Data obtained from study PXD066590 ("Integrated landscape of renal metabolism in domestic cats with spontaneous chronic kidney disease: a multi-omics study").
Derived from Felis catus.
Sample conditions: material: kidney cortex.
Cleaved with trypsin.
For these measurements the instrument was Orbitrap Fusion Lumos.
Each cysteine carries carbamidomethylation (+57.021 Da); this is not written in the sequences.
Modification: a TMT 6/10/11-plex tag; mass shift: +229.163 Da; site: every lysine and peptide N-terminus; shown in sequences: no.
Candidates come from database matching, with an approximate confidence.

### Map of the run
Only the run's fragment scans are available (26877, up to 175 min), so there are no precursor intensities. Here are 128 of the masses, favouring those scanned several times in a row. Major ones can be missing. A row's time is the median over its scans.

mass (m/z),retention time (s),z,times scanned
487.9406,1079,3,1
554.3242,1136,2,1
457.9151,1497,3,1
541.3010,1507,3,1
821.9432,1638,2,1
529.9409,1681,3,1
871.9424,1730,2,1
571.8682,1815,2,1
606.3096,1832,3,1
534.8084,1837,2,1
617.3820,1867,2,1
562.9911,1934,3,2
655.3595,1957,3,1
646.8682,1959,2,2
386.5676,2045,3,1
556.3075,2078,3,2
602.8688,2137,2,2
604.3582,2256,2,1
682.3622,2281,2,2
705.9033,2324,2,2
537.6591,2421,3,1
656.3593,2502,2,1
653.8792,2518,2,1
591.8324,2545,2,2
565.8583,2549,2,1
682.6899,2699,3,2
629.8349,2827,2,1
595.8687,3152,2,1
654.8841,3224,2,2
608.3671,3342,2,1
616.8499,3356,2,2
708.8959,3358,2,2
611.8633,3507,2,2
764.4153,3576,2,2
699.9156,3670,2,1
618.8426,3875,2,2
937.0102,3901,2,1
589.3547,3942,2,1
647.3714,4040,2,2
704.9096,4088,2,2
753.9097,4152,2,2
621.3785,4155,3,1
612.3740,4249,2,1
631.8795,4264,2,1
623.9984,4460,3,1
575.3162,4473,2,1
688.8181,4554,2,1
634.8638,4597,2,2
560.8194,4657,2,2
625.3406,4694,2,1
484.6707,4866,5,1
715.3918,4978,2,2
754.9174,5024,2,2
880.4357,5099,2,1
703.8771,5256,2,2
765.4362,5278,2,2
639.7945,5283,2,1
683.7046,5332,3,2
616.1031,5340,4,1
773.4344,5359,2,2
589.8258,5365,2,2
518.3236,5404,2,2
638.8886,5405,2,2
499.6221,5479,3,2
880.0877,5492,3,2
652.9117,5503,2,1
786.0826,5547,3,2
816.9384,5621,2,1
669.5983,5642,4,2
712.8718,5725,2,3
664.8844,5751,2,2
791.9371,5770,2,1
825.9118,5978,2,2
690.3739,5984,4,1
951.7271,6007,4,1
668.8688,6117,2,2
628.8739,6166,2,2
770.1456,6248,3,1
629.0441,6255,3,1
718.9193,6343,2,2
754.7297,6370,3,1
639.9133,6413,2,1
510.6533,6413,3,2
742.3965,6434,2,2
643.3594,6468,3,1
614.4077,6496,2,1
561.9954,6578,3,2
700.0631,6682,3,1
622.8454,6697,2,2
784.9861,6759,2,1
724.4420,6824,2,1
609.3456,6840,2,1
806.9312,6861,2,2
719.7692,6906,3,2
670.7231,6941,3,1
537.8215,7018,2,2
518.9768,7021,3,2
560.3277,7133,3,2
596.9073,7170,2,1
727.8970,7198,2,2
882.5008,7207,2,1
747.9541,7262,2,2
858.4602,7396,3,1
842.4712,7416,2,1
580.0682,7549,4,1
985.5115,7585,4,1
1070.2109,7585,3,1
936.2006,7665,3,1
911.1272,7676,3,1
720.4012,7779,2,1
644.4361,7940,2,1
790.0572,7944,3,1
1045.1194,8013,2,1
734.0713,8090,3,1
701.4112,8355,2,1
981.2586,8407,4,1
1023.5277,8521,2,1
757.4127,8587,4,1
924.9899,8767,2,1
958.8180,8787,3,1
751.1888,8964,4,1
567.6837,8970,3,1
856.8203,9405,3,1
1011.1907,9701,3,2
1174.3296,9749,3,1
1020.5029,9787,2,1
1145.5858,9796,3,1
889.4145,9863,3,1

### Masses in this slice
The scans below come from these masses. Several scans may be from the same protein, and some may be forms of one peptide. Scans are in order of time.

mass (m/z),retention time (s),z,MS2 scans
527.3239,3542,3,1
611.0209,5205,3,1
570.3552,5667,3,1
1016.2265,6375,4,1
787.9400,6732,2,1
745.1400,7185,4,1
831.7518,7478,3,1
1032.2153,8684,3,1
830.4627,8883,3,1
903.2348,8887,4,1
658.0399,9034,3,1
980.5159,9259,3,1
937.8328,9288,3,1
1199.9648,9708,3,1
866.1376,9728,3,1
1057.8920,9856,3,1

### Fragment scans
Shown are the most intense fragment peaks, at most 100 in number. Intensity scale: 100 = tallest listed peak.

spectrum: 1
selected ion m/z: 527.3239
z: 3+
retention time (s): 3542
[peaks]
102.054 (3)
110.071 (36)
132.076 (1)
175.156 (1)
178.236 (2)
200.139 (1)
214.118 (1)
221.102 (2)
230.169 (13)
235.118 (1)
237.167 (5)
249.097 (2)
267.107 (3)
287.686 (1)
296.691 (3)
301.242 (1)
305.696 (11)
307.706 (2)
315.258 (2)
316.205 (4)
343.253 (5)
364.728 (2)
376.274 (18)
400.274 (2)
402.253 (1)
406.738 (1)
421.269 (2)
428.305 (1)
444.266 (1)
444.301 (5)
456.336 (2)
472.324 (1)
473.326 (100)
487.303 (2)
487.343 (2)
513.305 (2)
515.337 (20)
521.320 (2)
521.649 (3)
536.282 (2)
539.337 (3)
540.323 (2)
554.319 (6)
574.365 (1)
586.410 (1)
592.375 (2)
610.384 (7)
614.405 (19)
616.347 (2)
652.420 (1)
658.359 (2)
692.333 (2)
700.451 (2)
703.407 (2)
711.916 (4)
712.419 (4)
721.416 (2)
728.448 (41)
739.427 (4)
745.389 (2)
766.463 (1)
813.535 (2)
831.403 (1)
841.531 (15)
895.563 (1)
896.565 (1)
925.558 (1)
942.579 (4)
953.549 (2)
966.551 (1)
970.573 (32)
Top hit: LTAVNLEHPK - 99%
From: DSBA-like thioredoxin domain-containing protein (GSTK1, A0ABI7Y9V5)
Peak labels:
376.274  y1
473.326  y2
237.167  y2^2
610.384  y3
305.696  y3^2
739.427  y4
966.551  y6
343.253  b1
444.301  b2
515.337  b3
614.405  b4
728.448  b5
841.531  b6
970.573  b7
554.319  b8^2
592.375  y3-18
721.416  y4-18
953.549  b7-17
315.258  a1
487.343  a3
586.410  a4
700.451  a5
813.535  a6
942.579  a7
521.320  parent-18^3
521.649  parent-17^3
214.118  int. VN
235.118  int. HP
249.097  int. EH-18
267.107  int. EH
102.054  imm(E)
110.071  imm(H)
230.169  tag ion

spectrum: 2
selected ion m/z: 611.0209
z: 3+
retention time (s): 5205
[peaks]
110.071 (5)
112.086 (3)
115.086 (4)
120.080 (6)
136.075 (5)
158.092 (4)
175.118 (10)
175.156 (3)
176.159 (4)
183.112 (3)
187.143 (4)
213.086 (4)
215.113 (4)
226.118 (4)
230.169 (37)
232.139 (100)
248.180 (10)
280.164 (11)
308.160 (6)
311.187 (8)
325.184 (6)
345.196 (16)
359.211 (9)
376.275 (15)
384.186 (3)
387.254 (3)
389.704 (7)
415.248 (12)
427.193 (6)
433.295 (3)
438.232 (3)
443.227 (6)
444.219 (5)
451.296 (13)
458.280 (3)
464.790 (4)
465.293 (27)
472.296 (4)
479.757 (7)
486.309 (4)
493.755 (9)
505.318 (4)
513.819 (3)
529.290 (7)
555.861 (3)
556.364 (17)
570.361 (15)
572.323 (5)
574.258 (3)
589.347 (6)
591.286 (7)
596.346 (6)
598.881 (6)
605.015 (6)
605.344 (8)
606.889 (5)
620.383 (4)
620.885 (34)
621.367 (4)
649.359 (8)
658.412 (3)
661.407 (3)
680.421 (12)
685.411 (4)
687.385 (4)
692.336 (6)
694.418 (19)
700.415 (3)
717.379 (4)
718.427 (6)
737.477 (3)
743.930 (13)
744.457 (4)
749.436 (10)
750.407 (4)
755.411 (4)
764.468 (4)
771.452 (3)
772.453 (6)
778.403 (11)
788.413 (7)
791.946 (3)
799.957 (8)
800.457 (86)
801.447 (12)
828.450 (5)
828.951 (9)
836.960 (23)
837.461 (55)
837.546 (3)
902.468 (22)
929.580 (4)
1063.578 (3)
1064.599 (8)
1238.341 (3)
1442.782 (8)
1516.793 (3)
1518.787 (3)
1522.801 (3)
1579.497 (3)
Top hit: NAKEEIDVLQGR picked at isotope +1 - 80%; or ELNKPISFPDGR - 10%
The fragments do not clearly separate these candidates.
From: Fibrinogen C-terminal domain-containing protein (FGL2, A0ABI7ZCD3), if the peptide is right
Peak labels (first sequence):
175.118  y1
232.139  y2
687.385  y6
800.457  y7
743.930  y11^2
415.248  b2
572.323  b6^2
799.957  b10^2
828.450  b11^2
158.092  y1-17
215.113  y2-17
387.254  a2
605.015  parent-17^3
112.086  imm(R-17)
230.169  tag ion
605.344  parent-17^3+i
801.447  y7+i
828.951  b11^2+i

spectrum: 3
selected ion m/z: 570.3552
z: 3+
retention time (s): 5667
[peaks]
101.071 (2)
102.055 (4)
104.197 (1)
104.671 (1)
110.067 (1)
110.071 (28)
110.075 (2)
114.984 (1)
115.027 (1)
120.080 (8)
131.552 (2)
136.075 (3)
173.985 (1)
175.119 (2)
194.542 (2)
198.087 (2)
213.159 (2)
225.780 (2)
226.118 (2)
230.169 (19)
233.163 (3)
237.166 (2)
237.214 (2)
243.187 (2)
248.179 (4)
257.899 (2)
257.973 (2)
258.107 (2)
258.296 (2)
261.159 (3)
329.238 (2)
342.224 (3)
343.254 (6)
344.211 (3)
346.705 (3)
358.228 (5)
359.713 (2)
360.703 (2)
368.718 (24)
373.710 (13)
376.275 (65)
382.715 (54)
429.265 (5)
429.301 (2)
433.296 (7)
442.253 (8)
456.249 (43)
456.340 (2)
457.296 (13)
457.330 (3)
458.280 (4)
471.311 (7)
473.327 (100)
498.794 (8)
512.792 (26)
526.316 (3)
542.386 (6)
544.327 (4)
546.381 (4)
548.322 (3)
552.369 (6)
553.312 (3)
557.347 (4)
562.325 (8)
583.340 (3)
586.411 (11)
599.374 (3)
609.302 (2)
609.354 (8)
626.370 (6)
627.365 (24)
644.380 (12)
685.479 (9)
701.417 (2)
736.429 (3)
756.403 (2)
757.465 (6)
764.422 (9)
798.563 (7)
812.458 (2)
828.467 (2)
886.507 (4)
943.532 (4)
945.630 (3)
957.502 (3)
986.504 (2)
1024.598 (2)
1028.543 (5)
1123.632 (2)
Top hit: QAPTHFLVIPK - 99%
From: Histidine triad nucleotide binding protein 1 (HINT1, A0ABI7YBX7)
Peak labels:
376.275  y1
473.327  y2
237.166  y2^2
586.411  y3
685.479  y4
798.563  y5
945.630  y6
358.228  b1
429.265  b2
526.316  b3
627.365  b4
764.422  b5
382.715  b5^2
456.249  b6^2
512.792  b7^2
562.325  b8^2
609.354  b4-18
373.710  b5-18^2
599.374  a4
736.429  a5
213.159  int. LV
233.163  int. FL-28
261.159  int. FL
101.071  imm(Q)
110.071  imm(H)
120.080  imm(F)
230.169  tag ion

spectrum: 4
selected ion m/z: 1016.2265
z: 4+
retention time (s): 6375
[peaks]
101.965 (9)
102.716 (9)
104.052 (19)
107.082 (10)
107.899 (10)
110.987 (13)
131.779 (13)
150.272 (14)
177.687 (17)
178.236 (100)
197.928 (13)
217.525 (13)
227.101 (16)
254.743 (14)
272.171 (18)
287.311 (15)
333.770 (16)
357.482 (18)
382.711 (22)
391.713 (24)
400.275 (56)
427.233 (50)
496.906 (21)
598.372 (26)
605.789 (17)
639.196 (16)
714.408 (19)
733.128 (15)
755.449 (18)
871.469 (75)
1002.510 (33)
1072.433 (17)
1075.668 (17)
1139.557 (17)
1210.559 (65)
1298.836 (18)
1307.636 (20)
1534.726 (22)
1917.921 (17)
Top hit: AVPTDSAMEASCPEGPSNPEASLGPGLPSHEQCTVPR - 60%; or none of these - 40%
From: Cordon-bleu ubiquitin-like domain-containing protein (COBLL1, A0ABI7ZK83), if the peptide is right
Peak labels:
272.171  y2
1210.559  y10
605.789  y10^2
1534.726  y14
400.275  b2
598.372  b4
871.469  b7
1002.510  b8
1917.921  y18-17
104.052  imm(M)

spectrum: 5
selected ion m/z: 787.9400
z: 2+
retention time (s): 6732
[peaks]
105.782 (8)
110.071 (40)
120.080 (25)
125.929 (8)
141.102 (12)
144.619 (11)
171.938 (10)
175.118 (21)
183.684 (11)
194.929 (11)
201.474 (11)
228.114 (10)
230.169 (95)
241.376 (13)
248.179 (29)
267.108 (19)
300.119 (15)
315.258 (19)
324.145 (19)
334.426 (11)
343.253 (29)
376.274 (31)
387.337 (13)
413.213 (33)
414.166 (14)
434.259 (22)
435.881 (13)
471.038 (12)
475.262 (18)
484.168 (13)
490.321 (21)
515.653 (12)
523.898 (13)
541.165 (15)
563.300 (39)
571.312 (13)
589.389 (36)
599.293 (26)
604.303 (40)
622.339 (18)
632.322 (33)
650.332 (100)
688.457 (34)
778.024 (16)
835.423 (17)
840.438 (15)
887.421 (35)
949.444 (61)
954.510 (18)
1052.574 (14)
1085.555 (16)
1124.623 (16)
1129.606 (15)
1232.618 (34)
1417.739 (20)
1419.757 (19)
Top hit: LFVVPADEAQTR - 99%
From: 5'-3' exonuclease PLD3 (PLD3, A0ABI8AN87)
Peak labels:
175.118  y1
475.262  y4
604.303  y5
887.421  y8
1085.555  y10
1232.618  y11
343.253  b1
490.321  b2
589.389  b3
688.457  b4
315.258  a1
120.080  imm(F)
230.169  tag ion

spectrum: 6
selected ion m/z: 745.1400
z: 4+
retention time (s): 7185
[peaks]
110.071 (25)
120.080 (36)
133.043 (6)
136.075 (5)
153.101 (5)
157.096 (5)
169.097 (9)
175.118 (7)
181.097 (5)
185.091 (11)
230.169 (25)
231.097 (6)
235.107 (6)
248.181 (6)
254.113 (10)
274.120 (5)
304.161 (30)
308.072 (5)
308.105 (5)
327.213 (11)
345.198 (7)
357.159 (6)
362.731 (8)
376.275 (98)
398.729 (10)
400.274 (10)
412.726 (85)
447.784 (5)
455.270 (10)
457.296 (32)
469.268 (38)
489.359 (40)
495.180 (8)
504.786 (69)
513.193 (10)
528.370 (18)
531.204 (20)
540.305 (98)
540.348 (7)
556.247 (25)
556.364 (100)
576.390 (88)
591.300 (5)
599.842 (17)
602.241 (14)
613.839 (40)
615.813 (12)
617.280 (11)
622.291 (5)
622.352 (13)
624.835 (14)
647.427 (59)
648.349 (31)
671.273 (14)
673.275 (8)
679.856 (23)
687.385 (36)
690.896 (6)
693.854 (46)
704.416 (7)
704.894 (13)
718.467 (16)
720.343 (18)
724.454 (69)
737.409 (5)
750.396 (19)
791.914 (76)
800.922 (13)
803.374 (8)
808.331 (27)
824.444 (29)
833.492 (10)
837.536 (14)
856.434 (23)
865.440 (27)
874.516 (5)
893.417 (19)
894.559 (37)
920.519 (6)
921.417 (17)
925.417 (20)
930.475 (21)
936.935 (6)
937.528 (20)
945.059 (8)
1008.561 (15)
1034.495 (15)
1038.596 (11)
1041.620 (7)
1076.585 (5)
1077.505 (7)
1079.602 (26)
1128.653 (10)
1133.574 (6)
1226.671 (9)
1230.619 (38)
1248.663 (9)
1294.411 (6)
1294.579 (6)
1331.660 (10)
Top hit: LASGEHIAAFCLTEPSSGSDAASIK - 99%
From: Acyl-CoA dehydrogenase family member 9 (ACAD9, A0ABI7WV79)
Peak labels:
376.275  y1
489.359  y2
576.390  y3
647.427  y4
718.467  y5
833.492  y6
920.519  y7
1248.663  y11
624.835  y11^2
687.385  b5
824.444  b6
412.726  b6^2
937.528  b7
469.268  b7^2
1008.561  b8
504.786  b8^2
1079.602  b9
540.305  b9^2
1226.671  b10
613.839  b10^2
693.854  b11^2
750.396  b12^2
800.922  b13^2
865.440  b14^2
791.914  b13-18^2
856.434  b14-18^2
157.096  int. PS-28
185.091  int. PS
231.097  int. TE
274.120  int. CL
308.105  int. FC
531.204  int. PSSGSD
110.071  imm(H)
120.080  imm(F)
133.043  imm(C(cam))
230.169  tag ion
Probable second peptide in the scan: AVGVPALGFSPM(ox)NCTPVLLHDHDER (4+, m/z 745.13): y1 175.118, y2 304.161, b2 400.274, b3 457.296, y4 556.247, b4 556.364, y5 671.273, b6 724.454, y6 808.331, b7 837.536, b8 894.559, y7 921.417, y8 1034.495, b9 1041.620, b10 1128.653, y9 1133.574, y10 1230.619, y11 1331.660

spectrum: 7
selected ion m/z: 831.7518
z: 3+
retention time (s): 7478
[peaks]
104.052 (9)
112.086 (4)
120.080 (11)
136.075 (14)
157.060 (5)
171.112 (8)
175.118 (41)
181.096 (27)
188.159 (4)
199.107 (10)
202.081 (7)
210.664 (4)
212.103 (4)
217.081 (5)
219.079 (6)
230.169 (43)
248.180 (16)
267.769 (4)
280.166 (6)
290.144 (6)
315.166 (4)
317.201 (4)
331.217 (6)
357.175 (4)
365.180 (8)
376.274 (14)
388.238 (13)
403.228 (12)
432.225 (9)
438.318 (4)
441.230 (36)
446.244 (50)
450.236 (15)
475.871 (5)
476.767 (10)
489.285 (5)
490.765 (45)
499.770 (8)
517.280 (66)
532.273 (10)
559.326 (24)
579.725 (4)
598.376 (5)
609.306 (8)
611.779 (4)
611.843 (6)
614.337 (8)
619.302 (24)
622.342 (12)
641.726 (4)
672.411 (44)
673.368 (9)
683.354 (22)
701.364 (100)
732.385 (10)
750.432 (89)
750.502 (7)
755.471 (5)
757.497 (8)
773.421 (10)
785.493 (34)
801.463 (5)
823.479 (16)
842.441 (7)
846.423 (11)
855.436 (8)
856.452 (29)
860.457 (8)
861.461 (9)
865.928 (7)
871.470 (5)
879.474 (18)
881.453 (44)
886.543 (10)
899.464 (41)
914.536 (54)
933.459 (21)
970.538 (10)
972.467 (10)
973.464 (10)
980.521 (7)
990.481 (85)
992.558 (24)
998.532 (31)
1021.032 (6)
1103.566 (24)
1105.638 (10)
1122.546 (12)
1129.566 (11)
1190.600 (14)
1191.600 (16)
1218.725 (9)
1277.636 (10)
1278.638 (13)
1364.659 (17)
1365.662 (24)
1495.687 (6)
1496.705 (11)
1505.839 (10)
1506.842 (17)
Top hit: SAEPSPTVMSSSLGSNLSELDR - 99%
From: Paxillin (PXN, A0ABI7ZX44)
Peak labels:
175.118  y1
290.144  y2
403.228  y3
532.273  y4
619.302  y5
732.385  y6
846.423  y7
933.459  y8
990.481  y9
1103.566  y10
1190.600  y11
1277.636  y12
1364.659  y13
1495.687  y14
317.201  b1
388.238  b2
517.280  b3
614.337  b4
701.364  b5
899.464  b7
998.532  b8
1129.566  b9
972.467  y9-18
973.464  y9-17
683.354  b5-18
881.453  b7-18
980.521  b8-18
489.285  a3
673.368  a5
871.470  a7
970.538  a8
171.112  int. LG
181.096  int. PT-18
199.107  int. PT
202.081  int. SN
217.081  int. SE
219.079  int. MS
315.166  int. SNL
104.052  imm(M)
112.086  imm(R-17)
230.169  tag ion
1191.600  y11+i
1278.638  y12+i
1365.662  y13+i
Probable second peptide in the scan: TDLLLEPYNK (2+, m/z 832.49): y1 376.274, b2 446.244, b3 559.326, b4 672.411, y4 750.432, b5 785.493, y5 879.474, b6 914.536, y6 992.558, y7 1105.638, y8 1218.725

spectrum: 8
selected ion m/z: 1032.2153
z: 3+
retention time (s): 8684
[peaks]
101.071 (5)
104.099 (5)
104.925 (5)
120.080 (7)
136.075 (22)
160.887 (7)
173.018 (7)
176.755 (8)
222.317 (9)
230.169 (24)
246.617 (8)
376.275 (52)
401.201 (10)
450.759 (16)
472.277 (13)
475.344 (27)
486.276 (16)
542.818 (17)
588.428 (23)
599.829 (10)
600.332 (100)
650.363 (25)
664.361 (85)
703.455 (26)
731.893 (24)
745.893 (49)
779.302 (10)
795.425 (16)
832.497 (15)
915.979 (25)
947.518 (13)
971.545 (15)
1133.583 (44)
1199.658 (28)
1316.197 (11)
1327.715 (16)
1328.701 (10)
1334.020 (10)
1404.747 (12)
Top hit: RAEISNAIDQYVTGTIGEDEDLVK - 99%
From: Bifunctional purine biosynthesis protein ATIC (ATIC, A0ABI7ZRX7)
Peak labels:
376.275  y1
475.344  y2
588.428  y3
703.455  y4
832.497  y5
947.518  y6
1133.583  y8
1404.747  y11
450.759  b6^2
971.545  b7
486.276  b7^2
542.818  b8^2
1199.658  b9
600.332  b9^2
1327.715  b10
664.361  b10^2
745.893  b11^2
795.425  b12^2
915.979  b15-18^2
401.201  int. AEIS
101.071  imm(Q)
136.075  imm(Y)
230.169  tag ion
1328.701  b10+i

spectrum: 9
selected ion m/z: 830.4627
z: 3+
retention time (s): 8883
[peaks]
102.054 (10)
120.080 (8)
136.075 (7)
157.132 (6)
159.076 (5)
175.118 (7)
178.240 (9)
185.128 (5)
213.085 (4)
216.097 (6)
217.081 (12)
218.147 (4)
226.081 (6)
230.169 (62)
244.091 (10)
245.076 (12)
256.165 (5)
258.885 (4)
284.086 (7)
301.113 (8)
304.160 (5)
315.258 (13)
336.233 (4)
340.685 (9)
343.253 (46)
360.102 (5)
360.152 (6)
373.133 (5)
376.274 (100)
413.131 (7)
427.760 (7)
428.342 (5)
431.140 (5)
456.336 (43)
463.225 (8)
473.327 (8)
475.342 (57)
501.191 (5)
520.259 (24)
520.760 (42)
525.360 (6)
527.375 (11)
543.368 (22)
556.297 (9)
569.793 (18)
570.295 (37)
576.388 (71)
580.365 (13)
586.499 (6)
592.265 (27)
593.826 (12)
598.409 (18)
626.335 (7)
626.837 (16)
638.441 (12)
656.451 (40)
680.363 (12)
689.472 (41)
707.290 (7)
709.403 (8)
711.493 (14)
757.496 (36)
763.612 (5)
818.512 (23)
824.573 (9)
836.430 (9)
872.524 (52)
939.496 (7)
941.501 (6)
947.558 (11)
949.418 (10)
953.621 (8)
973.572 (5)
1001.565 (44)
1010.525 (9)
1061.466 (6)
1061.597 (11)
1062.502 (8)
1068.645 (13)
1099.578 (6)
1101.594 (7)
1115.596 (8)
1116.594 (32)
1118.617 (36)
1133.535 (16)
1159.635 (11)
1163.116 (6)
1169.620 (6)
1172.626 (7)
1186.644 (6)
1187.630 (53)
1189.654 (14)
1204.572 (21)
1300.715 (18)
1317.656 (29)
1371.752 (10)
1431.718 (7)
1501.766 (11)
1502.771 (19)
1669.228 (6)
Top hit: LISLTDEN(deam)ALAGNEELTVK - 98%
From: Histidine kinase/HSP90-like ATPase domain-containing protein (HSP90B1, A0ABI7Y6V5)
Peak labels:
376.274  y1
475.342  y2
576.388  y3
689.472  y4
818.512  y5
947.558  y6
1061.597  y7
1118.617  y8
1189.654  y9
343.253  b1
456.336  b2
543.368  b3
656.451  b4
757.496  b5
872.524  b6
1001.565  b7
1116.594  b8
1187.630  b9
1300.715  b10
1371.752  b11
336.233  y4-18^2
1101.594  y8-17
1172.626  y9-17
525.360  b3-18
638.441  b4-18
1169.620  b9-18
315.258  a1
428.342  a2
973.572  a7
1159.635  a9
157.132  int. AL-28
185.128  int. AL
216.097  int. NE-28
217.081  int. TD
226.081  int. NE-18
244.091  int. NE
245.076  int. DE
256.165  int. ALA
301.113  int. GNE
360.102  int. DEN(deam)
373.133  int. NEE
431.140  int. DEN(deam)A
102.054  imm(E)
230.169  tag ion

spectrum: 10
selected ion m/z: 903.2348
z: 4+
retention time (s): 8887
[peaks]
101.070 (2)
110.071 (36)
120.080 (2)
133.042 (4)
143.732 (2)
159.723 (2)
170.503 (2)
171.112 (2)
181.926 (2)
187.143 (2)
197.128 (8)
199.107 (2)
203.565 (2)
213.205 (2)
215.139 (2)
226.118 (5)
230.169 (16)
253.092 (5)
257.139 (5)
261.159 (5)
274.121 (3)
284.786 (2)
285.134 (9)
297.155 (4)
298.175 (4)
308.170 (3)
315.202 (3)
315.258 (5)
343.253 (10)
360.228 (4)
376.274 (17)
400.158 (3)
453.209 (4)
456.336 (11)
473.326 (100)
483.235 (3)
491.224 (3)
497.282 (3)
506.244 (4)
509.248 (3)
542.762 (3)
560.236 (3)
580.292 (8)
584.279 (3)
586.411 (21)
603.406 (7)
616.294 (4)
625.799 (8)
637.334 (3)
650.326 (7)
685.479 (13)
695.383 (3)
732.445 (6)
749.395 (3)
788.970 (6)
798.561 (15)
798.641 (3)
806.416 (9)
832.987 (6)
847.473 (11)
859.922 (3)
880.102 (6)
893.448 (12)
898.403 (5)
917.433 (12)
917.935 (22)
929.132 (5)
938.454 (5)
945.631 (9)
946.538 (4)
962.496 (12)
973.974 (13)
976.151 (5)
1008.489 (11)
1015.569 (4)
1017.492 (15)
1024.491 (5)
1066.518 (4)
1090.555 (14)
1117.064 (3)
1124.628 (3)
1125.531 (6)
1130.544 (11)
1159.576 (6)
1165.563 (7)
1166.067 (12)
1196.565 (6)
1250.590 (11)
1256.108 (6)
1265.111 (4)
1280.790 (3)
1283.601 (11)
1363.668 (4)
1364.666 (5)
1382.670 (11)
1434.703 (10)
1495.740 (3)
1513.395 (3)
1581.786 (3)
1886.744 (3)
Against scan 3, the neutral mass is about 1900.87 Da heavier. Recurring here: scan 3's y1, y2, y3, y4, y5 and y6.
Top hit: IIFEDDQCLAFHDISPQAPTHFLVIPK - 99%
From: Histidine triad nucleotide binding protein 1 (HINT1, A0ABI7YBX7)
Peak labels:
376.274  y1
473.326  y2
586.411  y3
685.479  y4
798.561  y5
945.631  y6
1280.790  y9
788.970  y12^2
946.538  y15^2
343.253  b1
456.336  b2
603.406  b3
732.445  b4
847.473  b5
962.496  b6
1090.555  b7
1250.590  b8
1363.668  b9
1434.703  b10
1581.786  b11
859.922  b12^2
917.433  b13^2
973.974  b14^2
1017.492  b15^2
1165.563  b18^2
1495.740  y24-17^2
1008.489  b15-18^2
1256.108  b20-17^2
315.258  a1
171.112  int. PT-28
199.107  int. PT
226.118  int. PQ
253.092  int. HD
257.139  int. FH-28
261.159  int. IF
274.121  int. CL
285.134  int. FH
297.155  int. PQA
298.175  int. ISP
360.228  int. FLV
400.158  int. FHD
453.209  int. HDIS
483.235  int. PTHF
497.282  int. HFLV
695.383  int. PTHFLV
101.070  imm(Q)
110.071  imm(H)
120.080  imm(F)
133.042  imm(C(cam))
230.169  tag ion
917.935  b13^2+i
1166.067  b18^2+i
1364.666  b9+i

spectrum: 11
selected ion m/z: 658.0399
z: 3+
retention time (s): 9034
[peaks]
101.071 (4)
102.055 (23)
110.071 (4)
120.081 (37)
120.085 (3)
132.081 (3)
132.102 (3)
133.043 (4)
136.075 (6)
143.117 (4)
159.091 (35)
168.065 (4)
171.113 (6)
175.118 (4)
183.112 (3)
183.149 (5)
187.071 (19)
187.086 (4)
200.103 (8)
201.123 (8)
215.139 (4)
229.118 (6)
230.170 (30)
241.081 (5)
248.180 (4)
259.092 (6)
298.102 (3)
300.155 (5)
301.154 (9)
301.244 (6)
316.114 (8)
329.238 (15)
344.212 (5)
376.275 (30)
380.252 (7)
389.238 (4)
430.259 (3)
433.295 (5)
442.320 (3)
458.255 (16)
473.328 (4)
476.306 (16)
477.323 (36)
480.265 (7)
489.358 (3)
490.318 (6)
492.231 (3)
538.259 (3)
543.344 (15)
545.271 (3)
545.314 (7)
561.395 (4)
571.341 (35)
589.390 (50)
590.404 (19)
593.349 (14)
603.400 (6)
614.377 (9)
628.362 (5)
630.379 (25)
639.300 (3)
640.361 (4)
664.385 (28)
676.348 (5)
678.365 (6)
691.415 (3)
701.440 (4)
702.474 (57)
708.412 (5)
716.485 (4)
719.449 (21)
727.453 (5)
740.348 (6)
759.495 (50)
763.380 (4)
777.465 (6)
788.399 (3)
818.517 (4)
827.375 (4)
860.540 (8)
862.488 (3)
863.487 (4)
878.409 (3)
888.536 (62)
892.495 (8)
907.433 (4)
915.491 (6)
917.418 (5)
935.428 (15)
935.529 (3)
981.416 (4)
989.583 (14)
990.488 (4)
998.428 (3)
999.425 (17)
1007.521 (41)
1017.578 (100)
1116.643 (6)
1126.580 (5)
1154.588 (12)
Top hit: SYIALDDFVEITK - 99%
From: Wolframin ER transmembrane glycoprotein (WFS1, A0ABI7Y786)
Peak labels:
376.275  y1
477.323  y2
590.404  y3
719.449  y4
818.517  y5
480.265  b2
593.349  b3
664.385  b4
777.465  b5
892.495  b6
1007.521  b7
1154.588  b8
701.440  y4-18
300.155  int. ALD
102.055  imm(E)
120.081  imm(F)
136.075  imm(Y)
230.170  tag ion

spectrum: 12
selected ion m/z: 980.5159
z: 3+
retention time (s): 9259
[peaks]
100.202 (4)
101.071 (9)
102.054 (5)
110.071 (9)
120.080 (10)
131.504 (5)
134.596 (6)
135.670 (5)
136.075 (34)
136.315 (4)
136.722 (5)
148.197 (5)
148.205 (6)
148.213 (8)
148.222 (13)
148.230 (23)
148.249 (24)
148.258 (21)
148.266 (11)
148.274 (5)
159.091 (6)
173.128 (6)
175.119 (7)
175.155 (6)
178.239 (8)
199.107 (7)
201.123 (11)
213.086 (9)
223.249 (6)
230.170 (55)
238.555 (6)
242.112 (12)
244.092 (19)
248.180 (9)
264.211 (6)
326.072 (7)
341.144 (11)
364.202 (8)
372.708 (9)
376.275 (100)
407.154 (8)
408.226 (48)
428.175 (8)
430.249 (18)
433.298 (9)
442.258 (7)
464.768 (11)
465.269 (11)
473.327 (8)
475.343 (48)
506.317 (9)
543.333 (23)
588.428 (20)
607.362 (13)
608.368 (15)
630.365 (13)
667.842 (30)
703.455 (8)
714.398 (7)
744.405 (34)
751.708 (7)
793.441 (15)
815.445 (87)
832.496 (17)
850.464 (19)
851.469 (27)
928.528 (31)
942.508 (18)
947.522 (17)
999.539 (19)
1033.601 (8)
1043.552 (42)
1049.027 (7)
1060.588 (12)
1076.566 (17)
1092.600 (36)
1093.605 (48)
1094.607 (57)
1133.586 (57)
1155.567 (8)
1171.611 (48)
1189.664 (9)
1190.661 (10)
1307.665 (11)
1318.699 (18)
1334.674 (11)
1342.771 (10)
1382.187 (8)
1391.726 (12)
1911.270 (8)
Top hit: AEISNAIDQYVTGTIGEDEDLVK picked at isotope +1 - 99%
From: Bifunctional purine biosynthesis protein ATIC (ATIC, A0ABI7ZRX7)
Peak labels:
376.275  y1
475.343  y2
588.428  y3
703.455  y4
832.496  y5
947.522  y6
1076.566  y7
1133.586  y8
430.249  b2
543.333  b3
630.365  b4
744.405  b5
815.445  b6
928.528  b7
1043.552  b8
1171.611  b9
1334.674  b10
173.128  int. IS-28
201.123  int. IS
244.092  int. DQ
407.154  int. DQY
101.071  imm(Q)
102.054  imm(E)
136.075  imm(Y)
230.170  tag ion

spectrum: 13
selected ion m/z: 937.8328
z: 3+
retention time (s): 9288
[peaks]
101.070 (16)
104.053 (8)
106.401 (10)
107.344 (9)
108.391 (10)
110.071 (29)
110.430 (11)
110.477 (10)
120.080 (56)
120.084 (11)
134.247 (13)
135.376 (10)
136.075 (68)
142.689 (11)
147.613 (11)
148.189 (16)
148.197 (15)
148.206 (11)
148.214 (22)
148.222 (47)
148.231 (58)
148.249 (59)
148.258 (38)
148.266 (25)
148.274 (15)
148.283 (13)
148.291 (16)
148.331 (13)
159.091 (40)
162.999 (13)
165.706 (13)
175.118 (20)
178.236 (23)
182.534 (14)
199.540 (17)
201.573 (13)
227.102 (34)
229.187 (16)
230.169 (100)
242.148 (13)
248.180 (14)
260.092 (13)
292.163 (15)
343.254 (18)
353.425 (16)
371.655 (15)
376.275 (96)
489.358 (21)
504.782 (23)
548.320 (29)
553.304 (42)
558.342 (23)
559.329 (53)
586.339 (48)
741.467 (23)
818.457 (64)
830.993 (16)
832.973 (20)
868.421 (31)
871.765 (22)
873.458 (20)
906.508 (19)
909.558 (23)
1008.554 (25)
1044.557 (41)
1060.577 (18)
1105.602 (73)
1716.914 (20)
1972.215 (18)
Top hit: LGAEAFPELYWQAPPSYLGDK picked at isotope +1 - 90%
From: Laminin subunit alpha 5 (LAMA5, A0ABI7WF80)
Peak labels:
376.275  y1
548.320  y3
1008.554  y7
504.782  y7^2
1105.602  y8
553.304  y8^2
343.254  b1
818.457  b6
1044.557  b8
101.070  imm(Q)
120.080  imm(F)
136.075  imm(Y)
159.091  imm(W)
230.169  tag ion

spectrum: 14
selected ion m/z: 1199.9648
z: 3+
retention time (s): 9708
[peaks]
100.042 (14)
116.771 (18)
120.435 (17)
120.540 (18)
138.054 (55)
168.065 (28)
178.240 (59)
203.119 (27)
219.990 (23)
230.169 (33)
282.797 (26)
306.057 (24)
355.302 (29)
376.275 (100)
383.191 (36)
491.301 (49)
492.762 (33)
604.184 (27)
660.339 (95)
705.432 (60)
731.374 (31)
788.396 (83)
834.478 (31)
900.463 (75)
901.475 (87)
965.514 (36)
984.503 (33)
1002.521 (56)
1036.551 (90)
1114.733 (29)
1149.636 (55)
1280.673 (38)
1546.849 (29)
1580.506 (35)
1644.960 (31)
Top hit: SVEDAGITVIGELGLDPGLDHMLAMETIDK - 90%
From: Saccharopine dehydrogenase (NAD(+), L-glutamate-forming) (AASS, A0ABI7W0N0)
Peak labels:
376.275  y1
491.301  y2
705.432  y4
834.478  y5
965.514  y6
1036.551  y7
1149.636  y8
1280.673  y9
900.463  y14^2
660.339  b4
731.374  b5
788.396  b6
901.475  b7
1002.521  b8
383.191  int. GLDP
230.169  tag ion

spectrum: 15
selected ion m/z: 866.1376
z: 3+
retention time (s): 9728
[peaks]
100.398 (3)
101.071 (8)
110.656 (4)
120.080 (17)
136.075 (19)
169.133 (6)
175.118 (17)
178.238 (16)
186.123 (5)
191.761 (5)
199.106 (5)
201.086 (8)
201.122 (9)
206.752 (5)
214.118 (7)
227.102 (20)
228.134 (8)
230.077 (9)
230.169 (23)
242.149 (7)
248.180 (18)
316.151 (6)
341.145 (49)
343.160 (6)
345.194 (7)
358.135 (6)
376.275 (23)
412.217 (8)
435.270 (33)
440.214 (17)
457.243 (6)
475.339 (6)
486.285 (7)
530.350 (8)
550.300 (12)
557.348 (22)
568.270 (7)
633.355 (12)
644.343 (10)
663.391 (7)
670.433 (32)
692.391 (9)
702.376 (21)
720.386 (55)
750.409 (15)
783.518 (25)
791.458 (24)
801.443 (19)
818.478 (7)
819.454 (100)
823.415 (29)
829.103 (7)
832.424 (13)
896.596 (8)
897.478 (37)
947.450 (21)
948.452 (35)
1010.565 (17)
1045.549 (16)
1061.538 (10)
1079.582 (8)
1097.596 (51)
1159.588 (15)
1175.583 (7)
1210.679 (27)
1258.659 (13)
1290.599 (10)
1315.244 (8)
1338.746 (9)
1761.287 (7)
Top hit: QQFSVPENVQLSLFSIDFLR - 99%
From: FAD-dependent oxidoreductase domain-containing protein 1 (FOXRED1, A0ABI7YWZ9)
Peak labels:
175.118  y1
435.270  y3
550.300  y4
750.409  y6
897.478  y7
1010.565  y8
1097.596  y9
1210.679  y10
1338.746  y11
486.285  b2
633.355  b3
720.386  b4
819.454  b5
1045.549  b7
1159.588  b8
1258.659  b9
1079.582  y9-18
702.376  b4-18
801.443  b5-18
692.391  a4
791.458  a5
186.123  int. NV-28
199.106  int. PE-28
201.122  int. LS
214.118  int. NV
227.102  int. PE
228.134  int. VQ
242.149  int. QL
316.151  int. SID
341.145  int. PEN
343.160  int. ENV
440.214  int. VPEN
568.270  int. PENVQ
101.071  imm(Q)
120.080  imm(F)
230.169  tag ion

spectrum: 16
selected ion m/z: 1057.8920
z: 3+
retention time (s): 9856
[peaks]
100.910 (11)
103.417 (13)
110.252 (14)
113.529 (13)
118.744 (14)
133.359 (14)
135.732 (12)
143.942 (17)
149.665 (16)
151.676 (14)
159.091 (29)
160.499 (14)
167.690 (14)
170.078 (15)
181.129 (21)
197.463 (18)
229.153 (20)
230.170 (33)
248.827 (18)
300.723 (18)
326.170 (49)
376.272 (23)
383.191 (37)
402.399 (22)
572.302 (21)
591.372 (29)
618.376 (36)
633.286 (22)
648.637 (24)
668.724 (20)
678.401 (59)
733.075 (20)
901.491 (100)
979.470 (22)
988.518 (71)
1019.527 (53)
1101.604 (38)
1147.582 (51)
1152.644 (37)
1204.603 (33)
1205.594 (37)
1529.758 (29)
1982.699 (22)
Top hit: FTLSPEDQGPLDIEWLLSPADNQK - 90%
From: Ig-like domain-containing protein (CXADR, A0ABI7WI44)
Peak labels:
376.272  y1
618.376  y3
901.491  y6
988.518  y7
1101.604  y8
591.372  b3
678.401  b4
1019.527  b7
1147.582  b8
1204.603  b9
1529.758  b12
326.170  int. PLD
383.191  int. GPLD
159.091  imm(W)
230.170  tag ion
1205.594  b9+i

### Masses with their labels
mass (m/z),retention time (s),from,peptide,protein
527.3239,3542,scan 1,LTAVNLEHPK,GSTK1
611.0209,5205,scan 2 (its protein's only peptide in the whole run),NAKEEIDVLQGR picked at isotope +1 (uncertain),"FGL2, if the peptide is right (rests on one peptide)"
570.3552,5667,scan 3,QAPTHFLVIPK,HINT1
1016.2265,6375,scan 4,AVPTDSAMEASCPEGPSNPEASLGPGLPSHEQCTVPR (uncertain),"COBLL1, if the peptide is right"
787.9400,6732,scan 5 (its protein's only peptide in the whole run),LFVVPADEAQTR,PLD3 (rests on one peptide)
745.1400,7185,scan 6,LASGEHIAAFCLTEPSSGSDAASIK,ACAD9
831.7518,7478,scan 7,SAEPSPTVMSSSLGSNLSELDR,PXN
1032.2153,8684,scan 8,RAEISNAIDQYVTGTIGEDEDLVK,ATIC
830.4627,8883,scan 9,LISLTDEN(deam)ALAGNEELTVK,HSP90B1
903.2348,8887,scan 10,IIFEDDQCLAFHDISPQAPTHFLVIPK,HINT1
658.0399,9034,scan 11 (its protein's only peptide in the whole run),SYIALDDFVEITK,WFS1 (rests on one peptide)
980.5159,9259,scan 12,AEISNAIDQYVTGTIGEDEDLVK picked at isotope +1,ATIC
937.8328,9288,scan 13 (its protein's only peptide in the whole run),LGAEAFPELYWQAPPSYLGDK picked at isotope +1,LAMA5 (rests on one peptide)
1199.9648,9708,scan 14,SVEDAGITVIGELGLDPGLDHMLAMETIDK,AASS
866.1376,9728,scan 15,QQFSVPENVQLSLFSIDFLR,FOXRED1
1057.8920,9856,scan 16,FTLSPEDQGPLDIEWLLSPADNQK,CXADR

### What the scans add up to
- Scans 3 and 10: 2 peptides of Histidine triad nucleotide binding protein 1 (HINT1, A0ABI7YBX7). These scans cover residues 31-57 of its 126 residues.
- Scans 8 and 12: 2 peptides of Bifunctional purine biosynthesis protein ATIC (ATIC, A0ABI7ZRX7). These scans cover residues 484-507 of its 592 residues.